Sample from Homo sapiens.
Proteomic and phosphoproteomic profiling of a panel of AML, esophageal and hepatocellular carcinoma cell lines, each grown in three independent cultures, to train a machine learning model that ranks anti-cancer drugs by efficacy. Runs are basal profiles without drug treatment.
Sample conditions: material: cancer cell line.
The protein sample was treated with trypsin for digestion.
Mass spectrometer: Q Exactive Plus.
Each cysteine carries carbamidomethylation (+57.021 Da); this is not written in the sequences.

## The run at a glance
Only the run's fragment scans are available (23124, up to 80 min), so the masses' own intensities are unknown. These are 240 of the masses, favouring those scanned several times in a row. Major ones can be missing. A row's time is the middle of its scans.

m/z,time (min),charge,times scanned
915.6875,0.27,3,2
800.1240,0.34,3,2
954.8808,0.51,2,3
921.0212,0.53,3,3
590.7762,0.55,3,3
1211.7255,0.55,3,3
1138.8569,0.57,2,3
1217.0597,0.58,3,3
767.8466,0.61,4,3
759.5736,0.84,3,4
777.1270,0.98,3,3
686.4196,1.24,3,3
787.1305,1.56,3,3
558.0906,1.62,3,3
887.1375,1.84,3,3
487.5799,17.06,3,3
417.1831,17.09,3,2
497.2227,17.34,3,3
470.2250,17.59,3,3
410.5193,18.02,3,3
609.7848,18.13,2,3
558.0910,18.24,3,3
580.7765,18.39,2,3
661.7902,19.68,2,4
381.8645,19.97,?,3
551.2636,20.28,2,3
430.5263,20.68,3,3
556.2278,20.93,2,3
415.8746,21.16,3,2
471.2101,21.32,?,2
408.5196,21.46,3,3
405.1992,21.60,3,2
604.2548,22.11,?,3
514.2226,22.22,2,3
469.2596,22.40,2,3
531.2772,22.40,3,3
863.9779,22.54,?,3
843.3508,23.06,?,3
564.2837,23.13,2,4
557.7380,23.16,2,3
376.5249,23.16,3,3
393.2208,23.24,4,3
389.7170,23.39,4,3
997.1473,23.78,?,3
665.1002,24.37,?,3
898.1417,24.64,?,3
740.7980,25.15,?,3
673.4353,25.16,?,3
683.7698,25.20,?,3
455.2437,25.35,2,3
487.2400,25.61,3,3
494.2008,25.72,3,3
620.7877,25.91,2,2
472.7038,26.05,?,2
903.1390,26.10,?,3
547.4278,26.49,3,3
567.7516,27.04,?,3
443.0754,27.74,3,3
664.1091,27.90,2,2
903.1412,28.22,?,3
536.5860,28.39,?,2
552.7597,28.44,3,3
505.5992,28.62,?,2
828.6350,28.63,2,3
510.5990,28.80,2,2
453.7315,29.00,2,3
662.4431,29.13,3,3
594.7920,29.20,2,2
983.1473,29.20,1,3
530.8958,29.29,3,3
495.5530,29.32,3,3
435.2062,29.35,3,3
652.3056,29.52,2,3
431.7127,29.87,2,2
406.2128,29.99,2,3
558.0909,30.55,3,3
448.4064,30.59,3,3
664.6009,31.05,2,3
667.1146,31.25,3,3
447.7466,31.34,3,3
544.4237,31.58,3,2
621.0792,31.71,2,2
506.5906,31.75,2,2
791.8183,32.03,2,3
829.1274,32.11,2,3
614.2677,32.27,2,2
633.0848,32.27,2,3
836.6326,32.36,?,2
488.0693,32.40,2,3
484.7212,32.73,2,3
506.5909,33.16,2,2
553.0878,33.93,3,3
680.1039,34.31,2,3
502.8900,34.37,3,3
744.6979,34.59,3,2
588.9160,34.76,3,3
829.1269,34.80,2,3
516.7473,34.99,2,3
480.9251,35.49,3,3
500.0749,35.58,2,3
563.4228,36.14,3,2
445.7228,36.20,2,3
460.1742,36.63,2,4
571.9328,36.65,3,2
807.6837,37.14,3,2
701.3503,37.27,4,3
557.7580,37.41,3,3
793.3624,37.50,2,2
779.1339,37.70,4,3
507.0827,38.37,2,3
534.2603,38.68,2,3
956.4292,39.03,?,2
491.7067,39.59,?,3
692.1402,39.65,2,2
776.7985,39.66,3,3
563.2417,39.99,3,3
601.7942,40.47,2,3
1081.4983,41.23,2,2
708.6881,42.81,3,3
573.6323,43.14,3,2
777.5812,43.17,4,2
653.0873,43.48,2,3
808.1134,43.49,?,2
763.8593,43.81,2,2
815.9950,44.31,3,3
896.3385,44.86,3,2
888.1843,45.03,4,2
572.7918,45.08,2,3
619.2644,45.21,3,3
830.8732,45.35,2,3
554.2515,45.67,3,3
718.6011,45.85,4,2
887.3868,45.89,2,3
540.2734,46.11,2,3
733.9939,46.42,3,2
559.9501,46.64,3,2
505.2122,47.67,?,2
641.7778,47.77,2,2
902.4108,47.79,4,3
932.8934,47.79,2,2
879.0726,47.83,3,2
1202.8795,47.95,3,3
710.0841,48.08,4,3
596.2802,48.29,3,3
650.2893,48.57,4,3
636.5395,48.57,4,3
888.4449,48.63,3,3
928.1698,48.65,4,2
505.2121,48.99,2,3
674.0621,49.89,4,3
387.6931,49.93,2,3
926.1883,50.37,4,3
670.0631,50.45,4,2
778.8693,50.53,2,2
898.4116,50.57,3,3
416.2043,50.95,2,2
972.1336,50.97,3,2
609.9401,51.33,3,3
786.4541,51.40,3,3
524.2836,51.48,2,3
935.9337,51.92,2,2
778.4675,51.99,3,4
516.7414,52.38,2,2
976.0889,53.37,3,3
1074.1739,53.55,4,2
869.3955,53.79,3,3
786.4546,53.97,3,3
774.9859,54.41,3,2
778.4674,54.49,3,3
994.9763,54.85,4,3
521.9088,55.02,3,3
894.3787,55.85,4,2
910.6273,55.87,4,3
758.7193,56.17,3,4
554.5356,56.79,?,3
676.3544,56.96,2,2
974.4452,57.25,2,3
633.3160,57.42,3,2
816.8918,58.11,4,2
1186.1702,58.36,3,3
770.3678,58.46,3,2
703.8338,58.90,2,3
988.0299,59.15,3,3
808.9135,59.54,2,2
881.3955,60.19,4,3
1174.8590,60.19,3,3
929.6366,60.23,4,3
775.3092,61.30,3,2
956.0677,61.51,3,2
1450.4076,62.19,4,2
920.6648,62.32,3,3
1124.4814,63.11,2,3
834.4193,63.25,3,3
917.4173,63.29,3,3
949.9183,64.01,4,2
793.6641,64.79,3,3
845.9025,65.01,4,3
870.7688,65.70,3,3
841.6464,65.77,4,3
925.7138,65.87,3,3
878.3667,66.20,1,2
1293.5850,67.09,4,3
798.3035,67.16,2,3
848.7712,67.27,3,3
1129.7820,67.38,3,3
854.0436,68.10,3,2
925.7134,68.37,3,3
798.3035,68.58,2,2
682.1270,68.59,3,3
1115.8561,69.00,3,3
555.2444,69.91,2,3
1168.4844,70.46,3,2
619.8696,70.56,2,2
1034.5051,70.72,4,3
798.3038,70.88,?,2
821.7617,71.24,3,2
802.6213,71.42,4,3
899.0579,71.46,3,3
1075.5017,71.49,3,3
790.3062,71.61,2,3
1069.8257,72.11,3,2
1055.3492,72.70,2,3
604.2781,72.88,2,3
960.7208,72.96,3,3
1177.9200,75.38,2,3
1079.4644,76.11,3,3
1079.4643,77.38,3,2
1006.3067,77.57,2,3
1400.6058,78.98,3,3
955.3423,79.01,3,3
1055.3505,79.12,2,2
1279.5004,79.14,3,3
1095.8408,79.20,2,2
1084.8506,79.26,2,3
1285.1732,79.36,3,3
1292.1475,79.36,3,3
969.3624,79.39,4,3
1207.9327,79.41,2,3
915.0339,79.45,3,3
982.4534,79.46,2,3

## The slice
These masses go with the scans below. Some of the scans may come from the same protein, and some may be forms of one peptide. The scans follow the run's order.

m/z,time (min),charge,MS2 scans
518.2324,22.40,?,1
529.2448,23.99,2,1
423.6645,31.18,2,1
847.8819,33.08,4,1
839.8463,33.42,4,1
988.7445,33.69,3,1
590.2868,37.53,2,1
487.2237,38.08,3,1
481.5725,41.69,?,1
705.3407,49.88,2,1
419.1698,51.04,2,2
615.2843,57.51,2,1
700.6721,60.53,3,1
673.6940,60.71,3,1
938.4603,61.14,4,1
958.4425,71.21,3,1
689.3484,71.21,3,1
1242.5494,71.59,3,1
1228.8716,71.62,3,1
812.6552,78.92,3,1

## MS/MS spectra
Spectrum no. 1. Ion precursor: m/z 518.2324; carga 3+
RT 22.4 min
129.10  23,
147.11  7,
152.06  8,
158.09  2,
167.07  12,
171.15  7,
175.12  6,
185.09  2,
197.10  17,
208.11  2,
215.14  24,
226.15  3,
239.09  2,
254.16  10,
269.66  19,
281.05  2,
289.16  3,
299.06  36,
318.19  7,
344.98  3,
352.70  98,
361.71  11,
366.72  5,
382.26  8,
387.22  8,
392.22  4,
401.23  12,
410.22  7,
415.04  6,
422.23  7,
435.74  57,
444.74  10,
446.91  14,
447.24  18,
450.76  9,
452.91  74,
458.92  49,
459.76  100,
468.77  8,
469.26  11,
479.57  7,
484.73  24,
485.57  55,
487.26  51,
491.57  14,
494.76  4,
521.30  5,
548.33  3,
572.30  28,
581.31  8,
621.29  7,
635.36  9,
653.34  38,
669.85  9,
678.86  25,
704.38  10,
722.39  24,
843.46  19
Sequence: GRPARPS(+79.97)PS(+79.97)PTGGR - confident, 99%
Protein: Centrosomal protein CCDC61 (CCDC61, Q9Y6R9)
Ions assigned: 158.09: y1-NH3; 175.12: y1; 197.10: b2-NH3; 269.66: b5^2+; 289.16: y3; 318.19: b6^2+; 352.70: b7-H3PO4^2+; 401.23: b8-H3PO4^2+; 469.26: y5-H2O; 484.73: b9-H3PO4^2+; 485.57: precursor-H3PO4^3+; 487.26: y5; 521.30: b5-NH3; 621.29: y12-H3PO4^2+; 653.34: y7-H3PO4

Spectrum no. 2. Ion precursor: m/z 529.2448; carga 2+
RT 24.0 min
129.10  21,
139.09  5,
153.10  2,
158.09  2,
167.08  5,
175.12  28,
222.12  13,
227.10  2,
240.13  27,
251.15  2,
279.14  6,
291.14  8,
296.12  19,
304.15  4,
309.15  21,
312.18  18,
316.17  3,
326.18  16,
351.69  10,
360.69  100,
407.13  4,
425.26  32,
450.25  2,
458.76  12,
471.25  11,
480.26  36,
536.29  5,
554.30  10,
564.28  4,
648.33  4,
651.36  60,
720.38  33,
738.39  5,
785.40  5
Sequence: (-17.03)-QKS(+79.97)PEIHR - confident, 99%
Protein: Bcl-2-associated transcription factor 1 (BCLAF1, Q9NYF8)
Ions assigned: 158.09: y1-NH3; 175.12: y1; 222.12: b2-H2O; 227.10: PE internal; 240.13: b2; 251.15: IH internal; 309.15: b3-H3PO4; 312.18: y2; 326.18: y5^2+; 360.69: y6-H3PO4^2+; 407.13: b3; 425.26: y3; 480.26: precursor-H3PO4^2+; 536.29: y4-H2O; 554.30: y4; 648.33: b6-H3PO4; 651.36: y5; 720.38: y6-H3PO4; 785.40: b7-H3PO4

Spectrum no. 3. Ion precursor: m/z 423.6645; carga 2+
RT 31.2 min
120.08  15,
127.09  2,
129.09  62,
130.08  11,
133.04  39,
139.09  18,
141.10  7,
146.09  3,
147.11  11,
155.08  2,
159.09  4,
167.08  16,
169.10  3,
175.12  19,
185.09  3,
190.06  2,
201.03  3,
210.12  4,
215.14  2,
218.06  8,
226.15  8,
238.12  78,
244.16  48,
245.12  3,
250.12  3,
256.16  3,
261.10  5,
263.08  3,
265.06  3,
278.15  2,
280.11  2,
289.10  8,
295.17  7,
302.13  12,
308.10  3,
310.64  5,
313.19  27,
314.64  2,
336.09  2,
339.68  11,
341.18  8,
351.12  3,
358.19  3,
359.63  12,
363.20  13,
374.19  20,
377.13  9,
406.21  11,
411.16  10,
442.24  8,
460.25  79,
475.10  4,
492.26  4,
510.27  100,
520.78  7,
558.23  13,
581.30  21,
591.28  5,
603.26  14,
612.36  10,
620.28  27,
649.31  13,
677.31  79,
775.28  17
Sequence: AGCFS(+79.97)PK - confident, 99%
Protein: Rho GTPase-activating protein 11A (ARHGAP11A, Q6P4F7)
Ions assigned: 120.08: immonium F; 133.04: immonium C(cam); 147.11: y1; 226.15: y2-H2O; 244.16: y2; 261.10: a3; 289.10: b3; 310.64: y5-H3PO4^2+; 313.19: y3-H3PO4; 351.12: y5-NH3^2+; 359.63: y5^2+; 411.16: y3; 460.25: y4-H3PO4; 475.10: CFS(+79.97) internal; 558.23: y4; 620.28: y5-H3PO4; 677.31: y6-H3PO4; 775.28: y6

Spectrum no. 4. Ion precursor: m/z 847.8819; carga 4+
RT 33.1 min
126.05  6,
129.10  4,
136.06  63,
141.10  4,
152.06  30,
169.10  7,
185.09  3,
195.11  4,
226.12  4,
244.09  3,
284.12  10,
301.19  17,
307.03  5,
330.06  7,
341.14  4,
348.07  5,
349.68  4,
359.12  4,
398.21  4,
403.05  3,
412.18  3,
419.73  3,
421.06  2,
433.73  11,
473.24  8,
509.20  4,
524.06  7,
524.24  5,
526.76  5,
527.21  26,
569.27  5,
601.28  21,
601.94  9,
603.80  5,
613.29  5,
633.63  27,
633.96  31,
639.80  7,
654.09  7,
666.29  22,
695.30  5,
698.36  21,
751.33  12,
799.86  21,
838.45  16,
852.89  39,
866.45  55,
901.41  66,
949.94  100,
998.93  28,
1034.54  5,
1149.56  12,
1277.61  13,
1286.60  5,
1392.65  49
Sequence: ASASRPQPAPADGADPPPAEEPEARPDGEGS(+79.97)PGK - fairly confident, 90%
Protein: Breakpoint cluster region protein (BCR, P11274)
Ions assigned: 129.10: y1-H2O; 141.10: PA-CO internal; 169.10: PA internal; 195.11: PP internal; 226.12: PQ internal; 244.09: ADG internal; 284.12: PAD internal; 301.19: y3; 341.14: PADG internal; 349.68: b7^2+; 359.12: DGAD internal; 398.21: b8^2+; 412.18: PADGA internal; 433.73: b9^2+; 473.24: b5; 524.24: PPAEE internal; 526.76: y11-H3PO4^2+; 527.21: PADGAD internal; 603.80: b13^2+; 613.29: y7-H3PO4; 639.80: y13-H3PO4^2+; 666.29: y19^3+; 698.36: b7; 838.45: a9; 852.89: y17-H3PO4^2+; 866.45: b9; 901.41: y18-H3PO4^2+; 949.94: y19-H3PO4^2+; 998.93: y19^2+; 1034.54: b11; 1149.56: b12; 1277.61: b14; 1392.65: b15

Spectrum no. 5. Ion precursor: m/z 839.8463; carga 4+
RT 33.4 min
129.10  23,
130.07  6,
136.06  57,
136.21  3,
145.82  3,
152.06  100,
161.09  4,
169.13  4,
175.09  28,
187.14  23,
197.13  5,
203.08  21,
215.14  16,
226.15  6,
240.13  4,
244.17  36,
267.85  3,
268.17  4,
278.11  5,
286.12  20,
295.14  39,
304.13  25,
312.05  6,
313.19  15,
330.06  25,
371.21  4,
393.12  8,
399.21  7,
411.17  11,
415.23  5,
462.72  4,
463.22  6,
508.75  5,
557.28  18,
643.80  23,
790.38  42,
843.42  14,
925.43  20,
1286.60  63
Sequence: MATLTS(+79.97)GGEKPNKDLESCSDDDNQGSKS(+79.97)PK - doubtful, 15%; or MATLTSGGEKPNKDLES(+79.97)CSDDDNQGSKS(+79.97)PK - doubtful, 15%; or MATLTSGGEKPNKDLESCS(+79.97)DDDNQGSKS(+79.97)PK - doubtful, 15%; or MATLTSGGEKPNKDLESCSDDDNQGS(+79.97)KS(+79.97)PK - doubtful, 10%
The site of the modification is ambiguous.
Protein: G patch domain-containing protein 4 (GPATCH4, Q5T3I0), if the peptide is right
Ions assigned, assuming the first: 129.10: y1-H2O; 175.09: a2; 203.08: b2; 226.15: y2-H2O; 244.17: y2; 286.12: b3-H2O; 304.13: b3; 313.19: y3-H3PO4; 399.21: b4-H2O; 411.17: y3

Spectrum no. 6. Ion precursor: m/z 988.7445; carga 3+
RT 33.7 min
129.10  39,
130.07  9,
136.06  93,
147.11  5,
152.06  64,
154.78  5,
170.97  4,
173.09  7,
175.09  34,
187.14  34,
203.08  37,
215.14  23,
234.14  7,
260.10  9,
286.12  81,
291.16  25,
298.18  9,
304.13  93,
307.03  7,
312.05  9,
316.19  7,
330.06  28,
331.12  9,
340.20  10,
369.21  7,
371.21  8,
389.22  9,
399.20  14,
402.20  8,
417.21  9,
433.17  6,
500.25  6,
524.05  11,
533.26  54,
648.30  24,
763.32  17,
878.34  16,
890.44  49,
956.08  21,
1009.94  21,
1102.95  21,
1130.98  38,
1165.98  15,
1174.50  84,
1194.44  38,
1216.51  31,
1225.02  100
Sequence: MATLTSGGEKPNKDLES(+79.97)CSDDDNQGSK - tentative, 45%; or MATLTSGGEKPNKDLESCS(+79.97)DDDNQGSK - tentative, 45%
The site of the modification is ambiguous.
Protein: G patch domain-containing protein 4 (GPATCH4, Q5T3I0)
Ions assigned, assuming the first: 129.10: y1-H2O; 147.11: y1; 173.09: AT internal; 175.09: a2; 187.14: TL-CO internal; 203.08: b2; 215.14: TL internal; 234.14: y2; 286.12: b3-H2O; 291.16: y3; 298.18: TLT-H2O internal; 304.13: b3; 316.19: TLT internal; 331.12: SGGE internal; 340.20: KPN internal; 399.20: b4-H2O; 402.20: y4-NH3; 417.21: b4; 500.25: b5-H2O; 533.26: y5; 648.30: y6; 763.32: y7; 878.34: y8; 956.08: precursor-H3PO4^3+; 1009.94: y18-H3PO4^2+; 1194.44: y11-H3PO4; 1216.51: b22^2+

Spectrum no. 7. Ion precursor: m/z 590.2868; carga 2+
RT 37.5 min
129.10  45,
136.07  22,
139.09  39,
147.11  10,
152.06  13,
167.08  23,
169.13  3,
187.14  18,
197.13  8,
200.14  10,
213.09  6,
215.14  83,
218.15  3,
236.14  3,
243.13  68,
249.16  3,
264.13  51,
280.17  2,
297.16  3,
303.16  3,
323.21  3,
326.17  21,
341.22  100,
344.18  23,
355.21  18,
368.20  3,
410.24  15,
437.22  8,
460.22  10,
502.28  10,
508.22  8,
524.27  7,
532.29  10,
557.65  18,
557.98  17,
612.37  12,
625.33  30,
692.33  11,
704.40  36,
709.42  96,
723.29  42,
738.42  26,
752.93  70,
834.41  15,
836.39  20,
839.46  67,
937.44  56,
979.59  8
Sequence: LETLSQS(+79.97)PPK - confident, 99%
Protein: Poly(rC)-binding protein 2 (PCBP2, Q15366)
Ions assigned: 129.10: y1-H2O; 147.11: y1; 215.14: a2; 243.13: b2; 323.21: y3-H2O; 326.17: b3-H2O; 341.22: y3; 344.18: b3; 410.24: y4-H3PO4; 460.22: y8-H2O^2+; 508.22: y4; 625.33: y6-H3PO4; 738.42: y7-H3PO4; 836.39: y7; 839.46: y8-H3PO4; 937.44: y8

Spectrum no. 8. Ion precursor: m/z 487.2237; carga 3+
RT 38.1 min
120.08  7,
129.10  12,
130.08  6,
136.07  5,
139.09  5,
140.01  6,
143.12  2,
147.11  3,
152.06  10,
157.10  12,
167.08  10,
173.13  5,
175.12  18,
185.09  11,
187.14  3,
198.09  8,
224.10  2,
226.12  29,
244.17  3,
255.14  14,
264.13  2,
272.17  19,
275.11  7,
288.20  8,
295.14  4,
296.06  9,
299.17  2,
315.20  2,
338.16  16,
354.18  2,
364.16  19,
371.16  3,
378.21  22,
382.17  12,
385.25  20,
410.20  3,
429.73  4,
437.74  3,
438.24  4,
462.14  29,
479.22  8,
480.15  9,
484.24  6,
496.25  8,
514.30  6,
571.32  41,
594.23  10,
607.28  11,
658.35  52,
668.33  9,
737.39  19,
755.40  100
Sequence: AGS(+79.97)PSPQPSGELPR - fairly confident, 95%
Protein: Rho GTPase-activating protein 45 (ARHGAP45, Q92619)
Ions assigned: 157.10: PS-CO internal; 167.08: PS-H2O internal; 175.12: y1; 185.09: PS internal; 226.12: PQ internal; 255.14: y2-NH3; 272.17: y2; 295.14: b4-H3PO4; 296.06: b3; 371.16: PSGE internal; 378.21: y7^2+; 382.17: b5-H3PO4; 385.25: y3; 410.20: PSPQ internal; 462.14: b5-H2O; 479.22: b6-H3PO4; 480.15: b5; 514.30: y4; 571.32: y5; 607.28: b7-H3PO4; 658.35: y6; 737.39: y7-H2O; 755.40: y7

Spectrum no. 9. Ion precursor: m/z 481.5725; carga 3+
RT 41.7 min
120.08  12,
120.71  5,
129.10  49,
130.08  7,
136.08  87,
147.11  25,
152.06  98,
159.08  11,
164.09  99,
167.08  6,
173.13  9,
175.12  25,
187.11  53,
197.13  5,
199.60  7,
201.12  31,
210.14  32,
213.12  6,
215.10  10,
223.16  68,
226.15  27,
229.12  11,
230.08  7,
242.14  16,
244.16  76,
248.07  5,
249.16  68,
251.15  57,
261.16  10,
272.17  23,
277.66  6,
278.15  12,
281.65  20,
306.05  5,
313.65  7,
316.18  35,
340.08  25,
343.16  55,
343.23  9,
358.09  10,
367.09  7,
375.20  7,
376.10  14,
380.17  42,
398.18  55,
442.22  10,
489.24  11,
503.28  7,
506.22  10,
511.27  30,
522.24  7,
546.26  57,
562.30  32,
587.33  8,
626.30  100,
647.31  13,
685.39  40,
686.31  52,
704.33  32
Sequence: HIM(+15.99)IDLGTGNNNK - confident, 99%
Protein: Thioredoxin-like protein 4A (TXNL4A, P83876)
Ions assigned: 129.10: y1-H2O; 130.08: y1-NH3; 147.11: y1; 199.60: b3^2+; 223.16: a2; 251.15: b2; 261.16: y2; 313.65: b5^2+; 375.20: y3; 380.17: b3-H2O; 398.18: b3; 489.24: y4; 511.27: b4; 546.26: y5; 562.30: b5-CH4SO; 626.30: b5; 647.31: y6; 704.33: y7

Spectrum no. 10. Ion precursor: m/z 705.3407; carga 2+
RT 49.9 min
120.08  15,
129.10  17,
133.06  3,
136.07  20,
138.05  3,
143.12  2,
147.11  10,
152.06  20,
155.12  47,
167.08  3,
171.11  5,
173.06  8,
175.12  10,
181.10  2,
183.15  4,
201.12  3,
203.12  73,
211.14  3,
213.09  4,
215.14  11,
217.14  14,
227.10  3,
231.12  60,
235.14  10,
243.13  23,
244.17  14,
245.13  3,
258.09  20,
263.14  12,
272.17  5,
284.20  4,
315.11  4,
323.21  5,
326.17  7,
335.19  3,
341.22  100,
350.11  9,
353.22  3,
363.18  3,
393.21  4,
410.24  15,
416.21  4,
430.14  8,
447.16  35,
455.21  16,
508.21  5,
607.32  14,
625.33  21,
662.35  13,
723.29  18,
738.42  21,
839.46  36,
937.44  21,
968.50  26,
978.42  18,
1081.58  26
Compared with scan 7, the neutral mass is about 230.11 Da heavier. The peaks in common include that scan's y1, y3, y4 and y8.
Sequence: VMLETLSQS(+79.97)PPK - confident, 98%
Protein: Poly(rC)-binding protein 2 (PCBP2, Q15366)
Ions assigned: 129.10: y1-H2O; 147.11: y1; 201.12: LS internal; 203.12: a2; 215.14: TL internal; 217.14: ML-CO internal; 231.12: b2; 243.13: LE internal; 244.17: y2; 245.13: ML internal; 323.21: y3-H2O; 341.22: y3; 410.24: y4-H3PO4; 508.21: y4; 625.33: y6-H3PO4; 738.42: y7-H3PO4; 839.46: y8-H3PO4; 937.44: y8; 968.50: y9-H3PO4; 1081.58: y10-H3PO4

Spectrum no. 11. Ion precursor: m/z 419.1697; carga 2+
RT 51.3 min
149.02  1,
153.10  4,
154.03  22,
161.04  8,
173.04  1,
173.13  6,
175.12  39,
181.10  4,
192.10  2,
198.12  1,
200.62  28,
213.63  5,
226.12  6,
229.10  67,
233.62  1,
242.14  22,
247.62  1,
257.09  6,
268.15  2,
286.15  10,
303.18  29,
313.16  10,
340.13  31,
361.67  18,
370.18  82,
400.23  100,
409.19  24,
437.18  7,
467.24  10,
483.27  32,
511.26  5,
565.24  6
Sequence: not identified

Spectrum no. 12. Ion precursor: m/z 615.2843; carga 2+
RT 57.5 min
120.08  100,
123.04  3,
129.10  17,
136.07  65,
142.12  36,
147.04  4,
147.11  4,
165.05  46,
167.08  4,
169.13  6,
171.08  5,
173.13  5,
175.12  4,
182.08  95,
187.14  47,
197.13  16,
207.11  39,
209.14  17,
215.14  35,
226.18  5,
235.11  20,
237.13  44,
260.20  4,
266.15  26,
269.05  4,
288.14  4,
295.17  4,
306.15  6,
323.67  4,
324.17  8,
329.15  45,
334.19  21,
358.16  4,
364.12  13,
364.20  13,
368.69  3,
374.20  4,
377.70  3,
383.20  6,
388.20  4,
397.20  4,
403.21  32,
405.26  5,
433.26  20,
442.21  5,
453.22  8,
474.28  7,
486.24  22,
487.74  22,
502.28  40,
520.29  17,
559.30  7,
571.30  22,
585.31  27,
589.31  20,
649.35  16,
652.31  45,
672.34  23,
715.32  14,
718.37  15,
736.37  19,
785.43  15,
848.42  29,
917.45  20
Sequence: ITS(+79.97)PVHVSFY - confident, 98%
Protein: Nuclear factor of activated T-cells, cytoplasmic 1 (NFATC1, O95644)
Ions assigned: 120.08: immonium F; 136.07: immonium Y; 182.08: y1; 187.14: a2; 197.13: b2-H2O; 207.11: SF-CO internal; 209.14: VH-CO internal; 215.14: b2; 235.11: SF internal; 237.13: VH internal; 269.05: TS(+79.97) internal; 306.15: HVS-H2O internal; 324.17: HVS internal; 329.15: y2; 334.19: PVH internal; 358.16: b6^2+; 364.12: b3-H2O; 433.26: PVHV internal; 442.21: b8-H2O^2+; 520.29: PVHVS internal; 652.31: y5; 715.32: b6; 848.42: y7; 917.45: y8-H3PO4

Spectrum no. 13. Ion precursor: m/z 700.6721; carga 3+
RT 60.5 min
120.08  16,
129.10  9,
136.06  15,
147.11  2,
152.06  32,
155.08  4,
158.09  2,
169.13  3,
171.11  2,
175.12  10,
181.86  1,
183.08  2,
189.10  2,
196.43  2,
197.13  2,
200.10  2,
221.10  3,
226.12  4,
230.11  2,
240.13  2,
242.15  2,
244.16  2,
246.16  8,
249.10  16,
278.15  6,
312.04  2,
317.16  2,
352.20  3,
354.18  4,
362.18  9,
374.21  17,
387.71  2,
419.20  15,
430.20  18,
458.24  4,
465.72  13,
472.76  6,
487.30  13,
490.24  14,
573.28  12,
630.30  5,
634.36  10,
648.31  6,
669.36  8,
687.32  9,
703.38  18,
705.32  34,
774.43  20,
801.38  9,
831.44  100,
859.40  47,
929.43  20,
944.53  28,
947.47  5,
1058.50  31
Sequence: (-17.03)-QHLGATGGPGAQLGAS(+79.97)FLQAR - confident, 99%
Protein: Ceroid-lipofuscinosis neuronal protein 6 (CLN6, Q9NWW5)
Ions assigned: 120.08: immonium F; 155.08: GP internal; 158.09: y1-NH3; 171.11: LG internal; 175.12: y1; 200.10: AQ internal; 221.10: a2; 226.12: PGA internal; 230.11: GAT internal; 242.15: QL internal; 246.16: y2; 249.10: b2; 352.20: y6-H3PO4^2+; 354.18: PGAQ internal; 362.18: b3; 374.21: y3; 387.71: y7-H3PO4^2+; 419.20: b4; 430.20: b10^2+; 465.72: b11^2+; 472.76: y9-H3PO4^2+; 487.30: y4; 490.24: b5; 573.28: b6-H2O; 630.30: b7-H2O; 634.36: y5; 648.31: b7; 687.32: b8-H2O; 703.38: y6-H3PO4; 705.32: b8; 774.43: y7-H3PO4; 831.44: y8-H3PO4; 859.40: b10; 929.43: y8; 944.53: y9-H3PO4; 1058.50: b12

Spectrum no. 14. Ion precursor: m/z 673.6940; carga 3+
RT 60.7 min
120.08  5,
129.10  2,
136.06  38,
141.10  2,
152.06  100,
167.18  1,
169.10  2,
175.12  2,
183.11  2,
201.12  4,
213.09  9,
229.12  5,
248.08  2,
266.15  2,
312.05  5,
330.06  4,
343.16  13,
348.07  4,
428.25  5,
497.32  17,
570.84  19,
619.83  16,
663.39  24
Sequence: LDNLPDLPPALVPS(+79.97)PPKR - fairly confident, 90%
Protein: RNA polymerase II-associated protein 1 (RPAP1, Q9BWH6)
Ions assigned: 175.12: y1; 201.12: a2; 229.12: b2; 266.15: PPA internal; 343.16: b3; 497.32: y4; 570.84: y11-H3PO4^2+; 619.83: y11^2+; 663.39: y6-H3PO4

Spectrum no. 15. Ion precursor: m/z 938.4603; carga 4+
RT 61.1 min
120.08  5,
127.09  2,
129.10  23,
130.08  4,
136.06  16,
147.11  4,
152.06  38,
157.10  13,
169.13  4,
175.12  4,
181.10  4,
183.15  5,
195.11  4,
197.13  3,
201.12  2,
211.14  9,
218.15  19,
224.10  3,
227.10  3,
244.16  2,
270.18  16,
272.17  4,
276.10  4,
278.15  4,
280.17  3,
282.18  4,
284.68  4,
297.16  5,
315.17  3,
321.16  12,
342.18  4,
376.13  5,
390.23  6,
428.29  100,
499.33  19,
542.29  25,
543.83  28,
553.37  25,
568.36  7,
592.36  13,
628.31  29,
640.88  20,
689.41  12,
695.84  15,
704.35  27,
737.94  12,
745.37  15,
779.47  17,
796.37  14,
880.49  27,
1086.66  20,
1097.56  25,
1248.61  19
Sequence: KPSKYPLCSADAAVSTT(+79.97)PPGS(+79.97)PPPPPPLPEPPVLK via the M+1 peak - doubtful, 25%; or KPSKYPLCSADAAVS(+79.97)TTPPGS(+79.97)PPPPPPLPEPPVLK via the M+1 peak - doubtful, 10%; or KPSKYPLCSADAAVS(+79.97)TT(+79.97)PPGSPPPPPPLPEPPVLK via the M+1 peak - doubtful, 5%; or KPSKY(+79.97)PLCSADAAVSTT(+79.97)PPGSPPPPPPLPEPPVLK via the M+1 peak - doubtful, 5%
The site of the modification is ambiguous.
Protein: Death-inducer obliterator 1 (DIDO1, Q9BTC0), if the peptide is right
Ions assigned, assuming the first: 129.10: y1-H2O; 130.08: y1-NH3; 147.11: y1; 157.10: b3^2+; 272.17: b7^3+; 376.13: T(+79.97)PP internal; 390.23: y7^2+; 543.83: y10^2+; 553.37: y5; 592.36: y11^2+; 640.88: y12^2+; 689.41: y13^2+; 737.94: y14^2+; 779.47: y7; 1086.66: y10

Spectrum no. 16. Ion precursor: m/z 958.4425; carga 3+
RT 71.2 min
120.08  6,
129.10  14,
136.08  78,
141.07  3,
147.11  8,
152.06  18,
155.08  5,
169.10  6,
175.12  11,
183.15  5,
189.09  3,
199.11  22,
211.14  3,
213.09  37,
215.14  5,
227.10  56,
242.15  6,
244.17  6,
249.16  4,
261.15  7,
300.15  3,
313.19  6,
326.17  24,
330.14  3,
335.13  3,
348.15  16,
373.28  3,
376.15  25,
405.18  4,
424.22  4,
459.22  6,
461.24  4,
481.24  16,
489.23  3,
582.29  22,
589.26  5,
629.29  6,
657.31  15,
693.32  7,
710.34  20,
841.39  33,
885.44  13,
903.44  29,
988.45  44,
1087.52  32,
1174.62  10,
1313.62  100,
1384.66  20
Sequence: QLAYS(+79.97)TVGTPDYIAPEVFMQTGYNK - doubtful, 35%; or QLAYSTVGT(+79.97)PDYIAPEVFMQTGYNK - doubtful, 30%; or QLAYST(+79.97)VGTPDYIAPEVFMQTGYNK - doubtful, 15%; or QLAYSTVGTPDY(+79.97)IAPEVFMQTGYNK - doubtful, 15%
The site of the modification is ambiguous.
Protein: Serine/threonine-protein kinase 38-like (STK38L, Q9Y2H1)
Ions assigned, assuming the first: 120.08: immonium F; 129.10: y1-H2O; 136.08: immonium Y; 169.10: AP internal; 199.11: TP internal; 213.09: PD internal; 227.10: PE internal; 242.15: b2; 261.15: y2; 313.19: b3; 326.17: PEV internal; 335.13: GYN internal; 376.15: PDY internal; 424.22: y3; 459.22: b4-NH3; 481.24: y4; 489.23: PDYI internal; 582.29: y5; 657.31: y11^2+; 693.32: y6-NH3; 710.34: y6; 841.39: y7; 988.45: y8; 1087.52: y9; 1313.62: y11; 1384.66: y12

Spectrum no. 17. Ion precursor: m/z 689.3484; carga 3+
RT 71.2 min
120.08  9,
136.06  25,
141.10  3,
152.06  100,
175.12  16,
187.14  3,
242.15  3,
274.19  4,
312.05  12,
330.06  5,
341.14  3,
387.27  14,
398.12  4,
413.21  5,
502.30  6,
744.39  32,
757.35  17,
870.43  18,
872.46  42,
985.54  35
Sequence: LSFS(+79.97)PENILIQNQDIVR - leaning, 80%; or LS(+79.97)FSPENILIQNQDIVR - doubtful, 20%
The site of the modification is ambiguous.
Protein: Little elongation complex subunit 1 (ICE1, Q9Y2F5)
Ions assigned, assuming the first: 120.08: immonium F; 175.12: y1; 274.19: y2; 341.14: PEN internal; 387.27: y3; 502.30: y4; 744.39: y6; 757.35: b7-H3PO4; 870.43: b8-H3PO4; 872.46: y7; 985.54: y8

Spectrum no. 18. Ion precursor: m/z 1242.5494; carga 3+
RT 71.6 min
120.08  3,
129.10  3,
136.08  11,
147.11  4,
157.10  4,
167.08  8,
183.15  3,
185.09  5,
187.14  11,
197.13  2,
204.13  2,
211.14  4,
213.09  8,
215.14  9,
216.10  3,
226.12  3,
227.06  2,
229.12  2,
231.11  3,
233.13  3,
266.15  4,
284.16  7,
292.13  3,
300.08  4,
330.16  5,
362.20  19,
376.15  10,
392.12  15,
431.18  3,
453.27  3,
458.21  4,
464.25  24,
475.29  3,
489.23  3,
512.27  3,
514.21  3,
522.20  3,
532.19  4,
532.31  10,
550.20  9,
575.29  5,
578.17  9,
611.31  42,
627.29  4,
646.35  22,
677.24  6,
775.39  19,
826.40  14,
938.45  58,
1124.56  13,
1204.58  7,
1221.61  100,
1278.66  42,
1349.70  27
Sequence: TLDS(+79.97)DISCPLLESDLAYSDDDVPSVYENGLSQK - doubtful, 25%; or TLDSDISCPLLESDLAYS(+79.97)DDDVPSVYENGLSQK - doubtful, 25%; or TLDSDIS(+79.97)CPLLESDLAYSDDDVPSVYENGLSQK - doubtful, 25%; or TLDSDISCPLLES(+79.97)DLAYSDDDVPSVYENGLSQK - doubtful, 10%
The site of the modification is ambiguous.
Protein: ATPase family AAA domain-containing protein 2 (ATAD2, Q6PL18)
Ions assigned, assuming the first: 129.10: y1-H2O; 136.08: immonium Y; 147.11: y1; 157.10: PS-CO internal; 167.08: PS-H2O internal; 183.15: PL-CO internal; 185.09: PS internal; 187.14: a2; 197.13: b2-H2O; 211.14: PL internal; 215.14: b2; 216.10: SQ internal; 229.12: LD internal; 266.15: VPS-H2O internal; 284.16: VPS internal; 330.16: b3; 362.20: y3; 453.27: PLLE internal; 458.21: ISCP internal; 475.29: y4; 514.21: b5-H3PO4; 532.31: y5; 611.31: y11^2+; 627.29: b6-H3PO4; 646.35: y6; 775.39: y7; 938.45: y8; 1124.56: y10; 1204.58: y11-NH3; 1221.61: y11

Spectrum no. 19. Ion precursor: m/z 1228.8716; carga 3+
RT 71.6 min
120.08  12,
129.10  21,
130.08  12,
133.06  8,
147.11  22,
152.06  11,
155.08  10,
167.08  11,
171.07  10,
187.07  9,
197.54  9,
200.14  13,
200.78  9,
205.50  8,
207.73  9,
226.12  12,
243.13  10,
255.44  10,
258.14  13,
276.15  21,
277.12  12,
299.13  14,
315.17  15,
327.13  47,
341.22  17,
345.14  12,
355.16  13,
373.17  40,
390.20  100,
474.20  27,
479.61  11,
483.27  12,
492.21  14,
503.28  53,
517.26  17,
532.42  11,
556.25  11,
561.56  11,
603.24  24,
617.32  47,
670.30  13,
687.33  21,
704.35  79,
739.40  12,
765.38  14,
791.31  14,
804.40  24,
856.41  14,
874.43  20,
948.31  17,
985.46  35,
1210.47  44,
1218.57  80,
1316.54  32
Sequence: EGSAFEDDDMLVSTTTSNLLLESEQS(+79.97)TSNLNEK - leaning, 70%; or EGSAFEDDDMLVSTTTSNLLLESEQST(+79.97)SNLNEK - doubtful, 10%; or EGSAFEDDDMLVSTTTSNLLLES(+79.97)EQSTSNLNEK - doubtful, 5%
The site of the modification is ambiguous.
Protein: Double-strand-break repair protein rad21 homolog (RAD21, O60216)
Ions assigned, assuming the first: 120.08: immonium F; 129.10: y1-H2O; 130.08: y1-NH3; 147.11: y1; 187.07: b2; 243.13: LE internal; 258.14: y2-H2O; 276.15: y2; 277.12: FE internal; 315.17: SNL internal; 327.13: b4-H2O; 341.22: NLL internal; 345.14: b4; 373.17: y3-NH3; 390.20: y3; 474.20: b5-H2O; 492.21: b5; 503.28: y4; 603.24: b6-H2O; 617.32: y5; 687.33: y6-NH3; 704.35: y6; 874.43: y8-H3PO4; 948.31: b9-H2O; 1316.54: y11

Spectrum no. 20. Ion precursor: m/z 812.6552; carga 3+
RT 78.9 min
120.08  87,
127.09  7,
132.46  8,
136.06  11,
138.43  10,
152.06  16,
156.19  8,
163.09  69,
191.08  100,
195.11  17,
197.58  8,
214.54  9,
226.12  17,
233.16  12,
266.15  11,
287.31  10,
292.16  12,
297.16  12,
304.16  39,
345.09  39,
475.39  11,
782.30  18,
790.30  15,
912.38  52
Sequence: no reliable match

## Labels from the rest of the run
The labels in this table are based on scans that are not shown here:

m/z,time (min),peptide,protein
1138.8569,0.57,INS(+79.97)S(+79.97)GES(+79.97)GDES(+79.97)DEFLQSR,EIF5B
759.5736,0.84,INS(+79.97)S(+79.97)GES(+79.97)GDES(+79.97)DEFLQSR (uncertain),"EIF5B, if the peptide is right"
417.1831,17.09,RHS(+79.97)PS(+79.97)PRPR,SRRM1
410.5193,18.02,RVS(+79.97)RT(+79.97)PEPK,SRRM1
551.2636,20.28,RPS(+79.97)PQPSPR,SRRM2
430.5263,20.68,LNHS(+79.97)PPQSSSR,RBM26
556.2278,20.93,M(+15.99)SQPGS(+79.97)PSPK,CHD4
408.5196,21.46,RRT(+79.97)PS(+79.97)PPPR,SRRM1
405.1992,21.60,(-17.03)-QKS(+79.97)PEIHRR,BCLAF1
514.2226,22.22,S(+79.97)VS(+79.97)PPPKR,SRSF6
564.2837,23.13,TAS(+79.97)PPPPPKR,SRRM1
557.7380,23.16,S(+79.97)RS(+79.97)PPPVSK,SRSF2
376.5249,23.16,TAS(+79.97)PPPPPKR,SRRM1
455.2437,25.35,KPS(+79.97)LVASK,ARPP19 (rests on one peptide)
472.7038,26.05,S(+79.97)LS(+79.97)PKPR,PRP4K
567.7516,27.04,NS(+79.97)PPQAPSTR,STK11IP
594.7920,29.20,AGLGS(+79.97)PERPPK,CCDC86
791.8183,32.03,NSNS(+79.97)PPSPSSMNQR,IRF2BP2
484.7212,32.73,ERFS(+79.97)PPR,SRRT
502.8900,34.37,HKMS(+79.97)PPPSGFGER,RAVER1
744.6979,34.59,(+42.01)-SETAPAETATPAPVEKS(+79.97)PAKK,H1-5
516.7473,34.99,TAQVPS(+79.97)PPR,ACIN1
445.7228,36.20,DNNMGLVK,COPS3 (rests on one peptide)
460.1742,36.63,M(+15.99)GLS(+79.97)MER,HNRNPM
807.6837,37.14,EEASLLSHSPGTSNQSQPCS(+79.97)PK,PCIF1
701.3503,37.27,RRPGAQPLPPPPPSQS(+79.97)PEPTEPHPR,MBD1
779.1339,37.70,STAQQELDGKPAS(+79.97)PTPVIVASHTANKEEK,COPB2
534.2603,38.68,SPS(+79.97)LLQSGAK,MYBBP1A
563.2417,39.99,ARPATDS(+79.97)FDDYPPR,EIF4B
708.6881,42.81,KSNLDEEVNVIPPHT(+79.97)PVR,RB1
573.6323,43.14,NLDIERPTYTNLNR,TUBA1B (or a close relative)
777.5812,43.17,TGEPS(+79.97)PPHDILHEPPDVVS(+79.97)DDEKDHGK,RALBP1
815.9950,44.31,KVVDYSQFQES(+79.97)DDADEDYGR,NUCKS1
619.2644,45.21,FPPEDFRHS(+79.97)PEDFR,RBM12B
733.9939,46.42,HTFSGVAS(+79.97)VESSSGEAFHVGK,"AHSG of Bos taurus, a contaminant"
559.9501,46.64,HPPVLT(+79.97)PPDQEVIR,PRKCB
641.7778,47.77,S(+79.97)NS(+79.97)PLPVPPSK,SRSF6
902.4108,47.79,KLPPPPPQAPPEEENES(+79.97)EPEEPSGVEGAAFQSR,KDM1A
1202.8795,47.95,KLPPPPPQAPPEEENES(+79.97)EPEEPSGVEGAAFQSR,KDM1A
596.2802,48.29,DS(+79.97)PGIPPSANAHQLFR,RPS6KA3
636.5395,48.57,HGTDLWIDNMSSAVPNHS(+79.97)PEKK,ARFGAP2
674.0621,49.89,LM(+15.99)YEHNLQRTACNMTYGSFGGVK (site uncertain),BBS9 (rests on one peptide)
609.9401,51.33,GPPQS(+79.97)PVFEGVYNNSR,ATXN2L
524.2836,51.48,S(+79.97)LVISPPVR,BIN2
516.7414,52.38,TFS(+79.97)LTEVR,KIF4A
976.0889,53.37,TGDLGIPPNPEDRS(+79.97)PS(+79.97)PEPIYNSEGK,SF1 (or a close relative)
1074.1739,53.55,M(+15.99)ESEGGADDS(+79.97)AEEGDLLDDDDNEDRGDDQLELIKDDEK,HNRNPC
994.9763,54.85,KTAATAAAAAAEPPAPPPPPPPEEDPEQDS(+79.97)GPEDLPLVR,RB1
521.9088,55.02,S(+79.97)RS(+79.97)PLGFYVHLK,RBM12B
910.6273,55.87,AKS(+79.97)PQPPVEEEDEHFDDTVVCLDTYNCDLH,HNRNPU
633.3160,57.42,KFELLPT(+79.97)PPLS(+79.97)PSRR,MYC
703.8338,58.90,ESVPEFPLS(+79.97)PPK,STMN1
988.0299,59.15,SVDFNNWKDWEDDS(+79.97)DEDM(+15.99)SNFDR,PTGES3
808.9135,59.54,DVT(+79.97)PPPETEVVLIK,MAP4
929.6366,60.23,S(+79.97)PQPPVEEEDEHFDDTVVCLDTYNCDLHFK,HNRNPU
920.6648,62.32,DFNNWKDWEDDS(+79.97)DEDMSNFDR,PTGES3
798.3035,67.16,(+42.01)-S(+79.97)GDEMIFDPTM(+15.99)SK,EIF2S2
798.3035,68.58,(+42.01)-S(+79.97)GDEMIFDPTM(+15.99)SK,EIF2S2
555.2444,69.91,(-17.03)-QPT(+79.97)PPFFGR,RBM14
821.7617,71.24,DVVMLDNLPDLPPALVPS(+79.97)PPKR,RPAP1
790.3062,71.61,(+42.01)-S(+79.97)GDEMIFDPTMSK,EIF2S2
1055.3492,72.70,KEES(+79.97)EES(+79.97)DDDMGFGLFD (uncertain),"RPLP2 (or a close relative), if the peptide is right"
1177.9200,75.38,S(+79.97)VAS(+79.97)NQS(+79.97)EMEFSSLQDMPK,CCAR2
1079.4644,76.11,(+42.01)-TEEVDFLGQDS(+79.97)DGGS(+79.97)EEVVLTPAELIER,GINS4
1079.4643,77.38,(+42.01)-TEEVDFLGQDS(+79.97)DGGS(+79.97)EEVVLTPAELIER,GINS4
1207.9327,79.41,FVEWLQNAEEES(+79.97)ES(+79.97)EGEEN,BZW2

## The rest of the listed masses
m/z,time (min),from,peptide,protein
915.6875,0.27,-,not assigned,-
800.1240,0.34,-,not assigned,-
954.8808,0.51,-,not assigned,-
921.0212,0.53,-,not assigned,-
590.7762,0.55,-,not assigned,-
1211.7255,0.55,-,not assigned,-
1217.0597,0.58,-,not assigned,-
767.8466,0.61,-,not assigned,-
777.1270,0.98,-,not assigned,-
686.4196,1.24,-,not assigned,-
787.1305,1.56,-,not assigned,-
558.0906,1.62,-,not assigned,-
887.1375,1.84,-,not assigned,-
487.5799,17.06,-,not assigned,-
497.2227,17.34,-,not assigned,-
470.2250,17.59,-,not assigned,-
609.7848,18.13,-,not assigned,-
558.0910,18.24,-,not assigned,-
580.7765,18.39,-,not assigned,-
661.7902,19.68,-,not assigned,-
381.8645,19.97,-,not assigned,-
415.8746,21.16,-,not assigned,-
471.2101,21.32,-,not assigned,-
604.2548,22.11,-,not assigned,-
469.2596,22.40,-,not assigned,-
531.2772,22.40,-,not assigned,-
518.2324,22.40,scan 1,GRPARPS(+79.97)PS(+79.97)PTGGR,CCDC61
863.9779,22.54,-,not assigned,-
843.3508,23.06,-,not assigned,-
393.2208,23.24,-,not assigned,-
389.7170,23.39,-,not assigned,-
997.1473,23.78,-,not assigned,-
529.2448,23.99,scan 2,(-17.03)-QKS(+79.97)PEIHR,BCLAF1
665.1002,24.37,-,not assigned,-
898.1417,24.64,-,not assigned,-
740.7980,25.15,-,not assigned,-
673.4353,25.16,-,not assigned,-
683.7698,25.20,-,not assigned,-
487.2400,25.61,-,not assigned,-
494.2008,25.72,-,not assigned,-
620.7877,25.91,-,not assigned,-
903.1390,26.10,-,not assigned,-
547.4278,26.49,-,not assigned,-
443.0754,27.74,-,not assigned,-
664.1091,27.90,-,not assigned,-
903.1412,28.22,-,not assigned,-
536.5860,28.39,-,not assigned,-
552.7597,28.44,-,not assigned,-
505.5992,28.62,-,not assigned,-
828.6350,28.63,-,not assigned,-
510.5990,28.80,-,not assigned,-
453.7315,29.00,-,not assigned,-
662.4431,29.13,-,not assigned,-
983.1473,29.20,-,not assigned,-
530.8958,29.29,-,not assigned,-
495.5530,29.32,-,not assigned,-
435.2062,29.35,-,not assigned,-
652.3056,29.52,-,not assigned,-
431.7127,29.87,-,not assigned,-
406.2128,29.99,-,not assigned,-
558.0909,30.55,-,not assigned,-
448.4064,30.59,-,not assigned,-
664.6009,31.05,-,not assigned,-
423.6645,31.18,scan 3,AGCFS(+79.97)PK,ARHGAP11A
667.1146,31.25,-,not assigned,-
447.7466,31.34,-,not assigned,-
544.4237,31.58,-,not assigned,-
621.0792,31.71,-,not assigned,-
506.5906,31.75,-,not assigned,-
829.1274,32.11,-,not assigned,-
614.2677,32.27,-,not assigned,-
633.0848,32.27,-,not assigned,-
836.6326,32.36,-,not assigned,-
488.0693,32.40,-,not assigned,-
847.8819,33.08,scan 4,ASASRPQPAPADGADPPPAEEPEARPDGEGS(+79.97)PGK,BCR
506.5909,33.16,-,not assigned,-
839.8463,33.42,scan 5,MATLTS(+79.97)GGEKPNKDLESCSDDDNQGSKS(+79.97)PK (only a guess),"GPATCH4, if the peptide is right"
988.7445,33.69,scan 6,MATLTSGGEKPNKDLES(+79.97)CSDDDNQGSK (site uncertain),GPATCH4
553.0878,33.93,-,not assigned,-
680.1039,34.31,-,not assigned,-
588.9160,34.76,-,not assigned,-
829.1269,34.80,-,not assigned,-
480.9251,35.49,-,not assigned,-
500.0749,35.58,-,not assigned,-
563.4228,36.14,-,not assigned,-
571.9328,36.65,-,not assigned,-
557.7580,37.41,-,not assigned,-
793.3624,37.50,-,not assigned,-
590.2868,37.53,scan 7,LETLSQS(+79.97)PPK,PCBP2
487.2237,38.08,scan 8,AGS(+79.97)PSPQPSGELPR,ARHGAP45
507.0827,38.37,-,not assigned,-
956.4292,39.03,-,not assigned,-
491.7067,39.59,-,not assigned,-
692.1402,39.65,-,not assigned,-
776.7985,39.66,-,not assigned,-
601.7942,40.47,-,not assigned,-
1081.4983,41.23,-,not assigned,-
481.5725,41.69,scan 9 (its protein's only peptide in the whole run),HIM(+15.99)IDLGTGNNNK,TXNL4A (rests on one peptide)
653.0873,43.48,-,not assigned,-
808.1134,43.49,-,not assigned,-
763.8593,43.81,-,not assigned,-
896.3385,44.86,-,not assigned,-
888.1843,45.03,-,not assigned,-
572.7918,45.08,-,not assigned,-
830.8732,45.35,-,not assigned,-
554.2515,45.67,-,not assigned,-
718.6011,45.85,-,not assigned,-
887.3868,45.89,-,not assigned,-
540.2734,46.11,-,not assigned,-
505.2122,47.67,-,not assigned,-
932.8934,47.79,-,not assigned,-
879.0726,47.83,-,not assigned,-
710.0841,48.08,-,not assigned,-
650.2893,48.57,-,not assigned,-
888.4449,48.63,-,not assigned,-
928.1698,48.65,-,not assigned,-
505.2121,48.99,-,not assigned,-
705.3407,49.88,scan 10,VMLETLSQS(+79.97)PPK,PCBP2
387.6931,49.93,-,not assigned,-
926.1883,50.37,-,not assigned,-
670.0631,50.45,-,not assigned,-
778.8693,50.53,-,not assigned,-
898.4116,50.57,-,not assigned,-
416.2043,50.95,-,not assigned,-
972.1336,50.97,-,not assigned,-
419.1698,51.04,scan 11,not assigned,-
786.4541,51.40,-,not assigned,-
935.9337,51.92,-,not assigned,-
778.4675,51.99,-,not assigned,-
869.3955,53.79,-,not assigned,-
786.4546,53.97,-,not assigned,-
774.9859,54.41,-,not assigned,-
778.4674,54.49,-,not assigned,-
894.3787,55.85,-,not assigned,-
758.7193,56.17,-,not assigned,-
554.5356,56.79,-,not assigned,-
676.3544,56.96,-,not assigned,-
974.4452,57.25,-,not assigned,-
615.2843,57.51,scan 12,ITS(+79.97)PVHVSFY,NFATC1
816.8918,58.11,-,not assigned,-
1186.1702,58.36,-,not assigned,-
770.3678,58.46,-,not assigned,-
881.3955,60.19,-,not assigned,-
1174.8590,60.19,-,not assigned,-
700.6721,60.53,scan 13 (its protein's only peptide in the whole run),(-17.03)-QHLGATGGPGAQLGAS(+79.97)FLQAR,CLN6 (rests on one peptide)
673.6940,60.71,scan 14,LDNLPDLPPALVPS(+79.97)PPKR,RPAP1
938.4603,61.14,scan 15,KPSKYPLCSADAAVSTT(+79.97)PPGS(+79.97)PPPPPPLPEPPVLK via the M+1 peak (only a guess),"DIDO1, if the peptide is right"
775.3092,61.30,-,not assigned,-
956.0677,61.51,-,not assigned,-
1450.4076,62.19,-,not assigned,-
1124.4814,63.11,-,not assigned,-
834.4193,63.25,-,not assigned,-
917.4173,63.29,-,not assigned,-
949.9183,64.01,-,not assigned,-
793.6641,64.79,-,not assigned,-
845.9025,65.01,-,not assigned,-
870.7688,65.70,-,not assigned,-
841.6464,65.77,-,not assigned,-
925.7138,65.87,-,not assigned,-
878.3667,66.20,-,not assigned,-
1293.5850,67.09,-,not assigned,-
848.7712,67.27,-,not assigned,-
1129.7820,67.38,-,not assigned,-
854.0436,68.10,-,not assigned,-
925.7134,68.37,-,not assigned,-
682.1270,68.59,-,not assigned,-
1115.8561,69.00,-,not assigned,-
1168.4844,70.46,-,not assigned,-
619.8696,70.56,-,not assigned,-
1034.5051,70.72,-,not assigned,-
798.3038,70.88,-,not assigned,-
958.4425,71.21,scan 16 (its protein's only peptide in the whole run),QLAYS(+79.97)TVGTPDYIAPEVFMQTGYNK (site uncertain),STK38L (rests on one peptide)
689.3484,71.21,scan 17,LSFS(+79.97)PENILIQNQDIVR (site uncertain),ICE1
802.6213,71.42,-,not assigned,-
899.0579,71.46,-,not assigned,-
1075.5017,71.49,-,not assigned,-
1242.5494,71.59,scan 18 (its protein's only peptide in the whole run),TLDS(+79.97)DISCPLLESDLAYSDDDVPSVYENGLSQK (site uncertain),ATAD2 (rests on one peptide)
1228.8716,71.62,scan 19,EGSAFEDDDMLVSTTTSNLLLESEQS(+79.97)TSNLNEK (site uncertain),RAD21
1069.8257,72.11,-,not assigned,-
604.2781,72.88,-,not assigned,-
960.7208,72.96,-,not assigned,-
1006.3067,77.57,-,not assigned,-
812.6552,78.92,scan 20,not assigned,-
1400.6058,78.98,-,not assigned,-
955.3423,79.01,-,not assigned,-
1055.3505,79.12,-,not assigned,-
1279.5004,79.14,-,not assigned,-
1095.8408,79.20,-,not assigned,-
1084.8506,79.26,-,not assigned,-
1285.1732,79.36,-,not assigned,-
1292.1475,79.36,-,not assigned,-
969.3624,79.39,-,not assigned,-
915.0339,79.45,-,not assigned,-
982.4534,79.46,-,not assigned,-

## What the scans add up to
- Scans 7 and 10: 2 peptides of Poly(rC)-binding protein 2 (PCBP2, Q15366). These scans cover residues 165-176 of its 365 residues.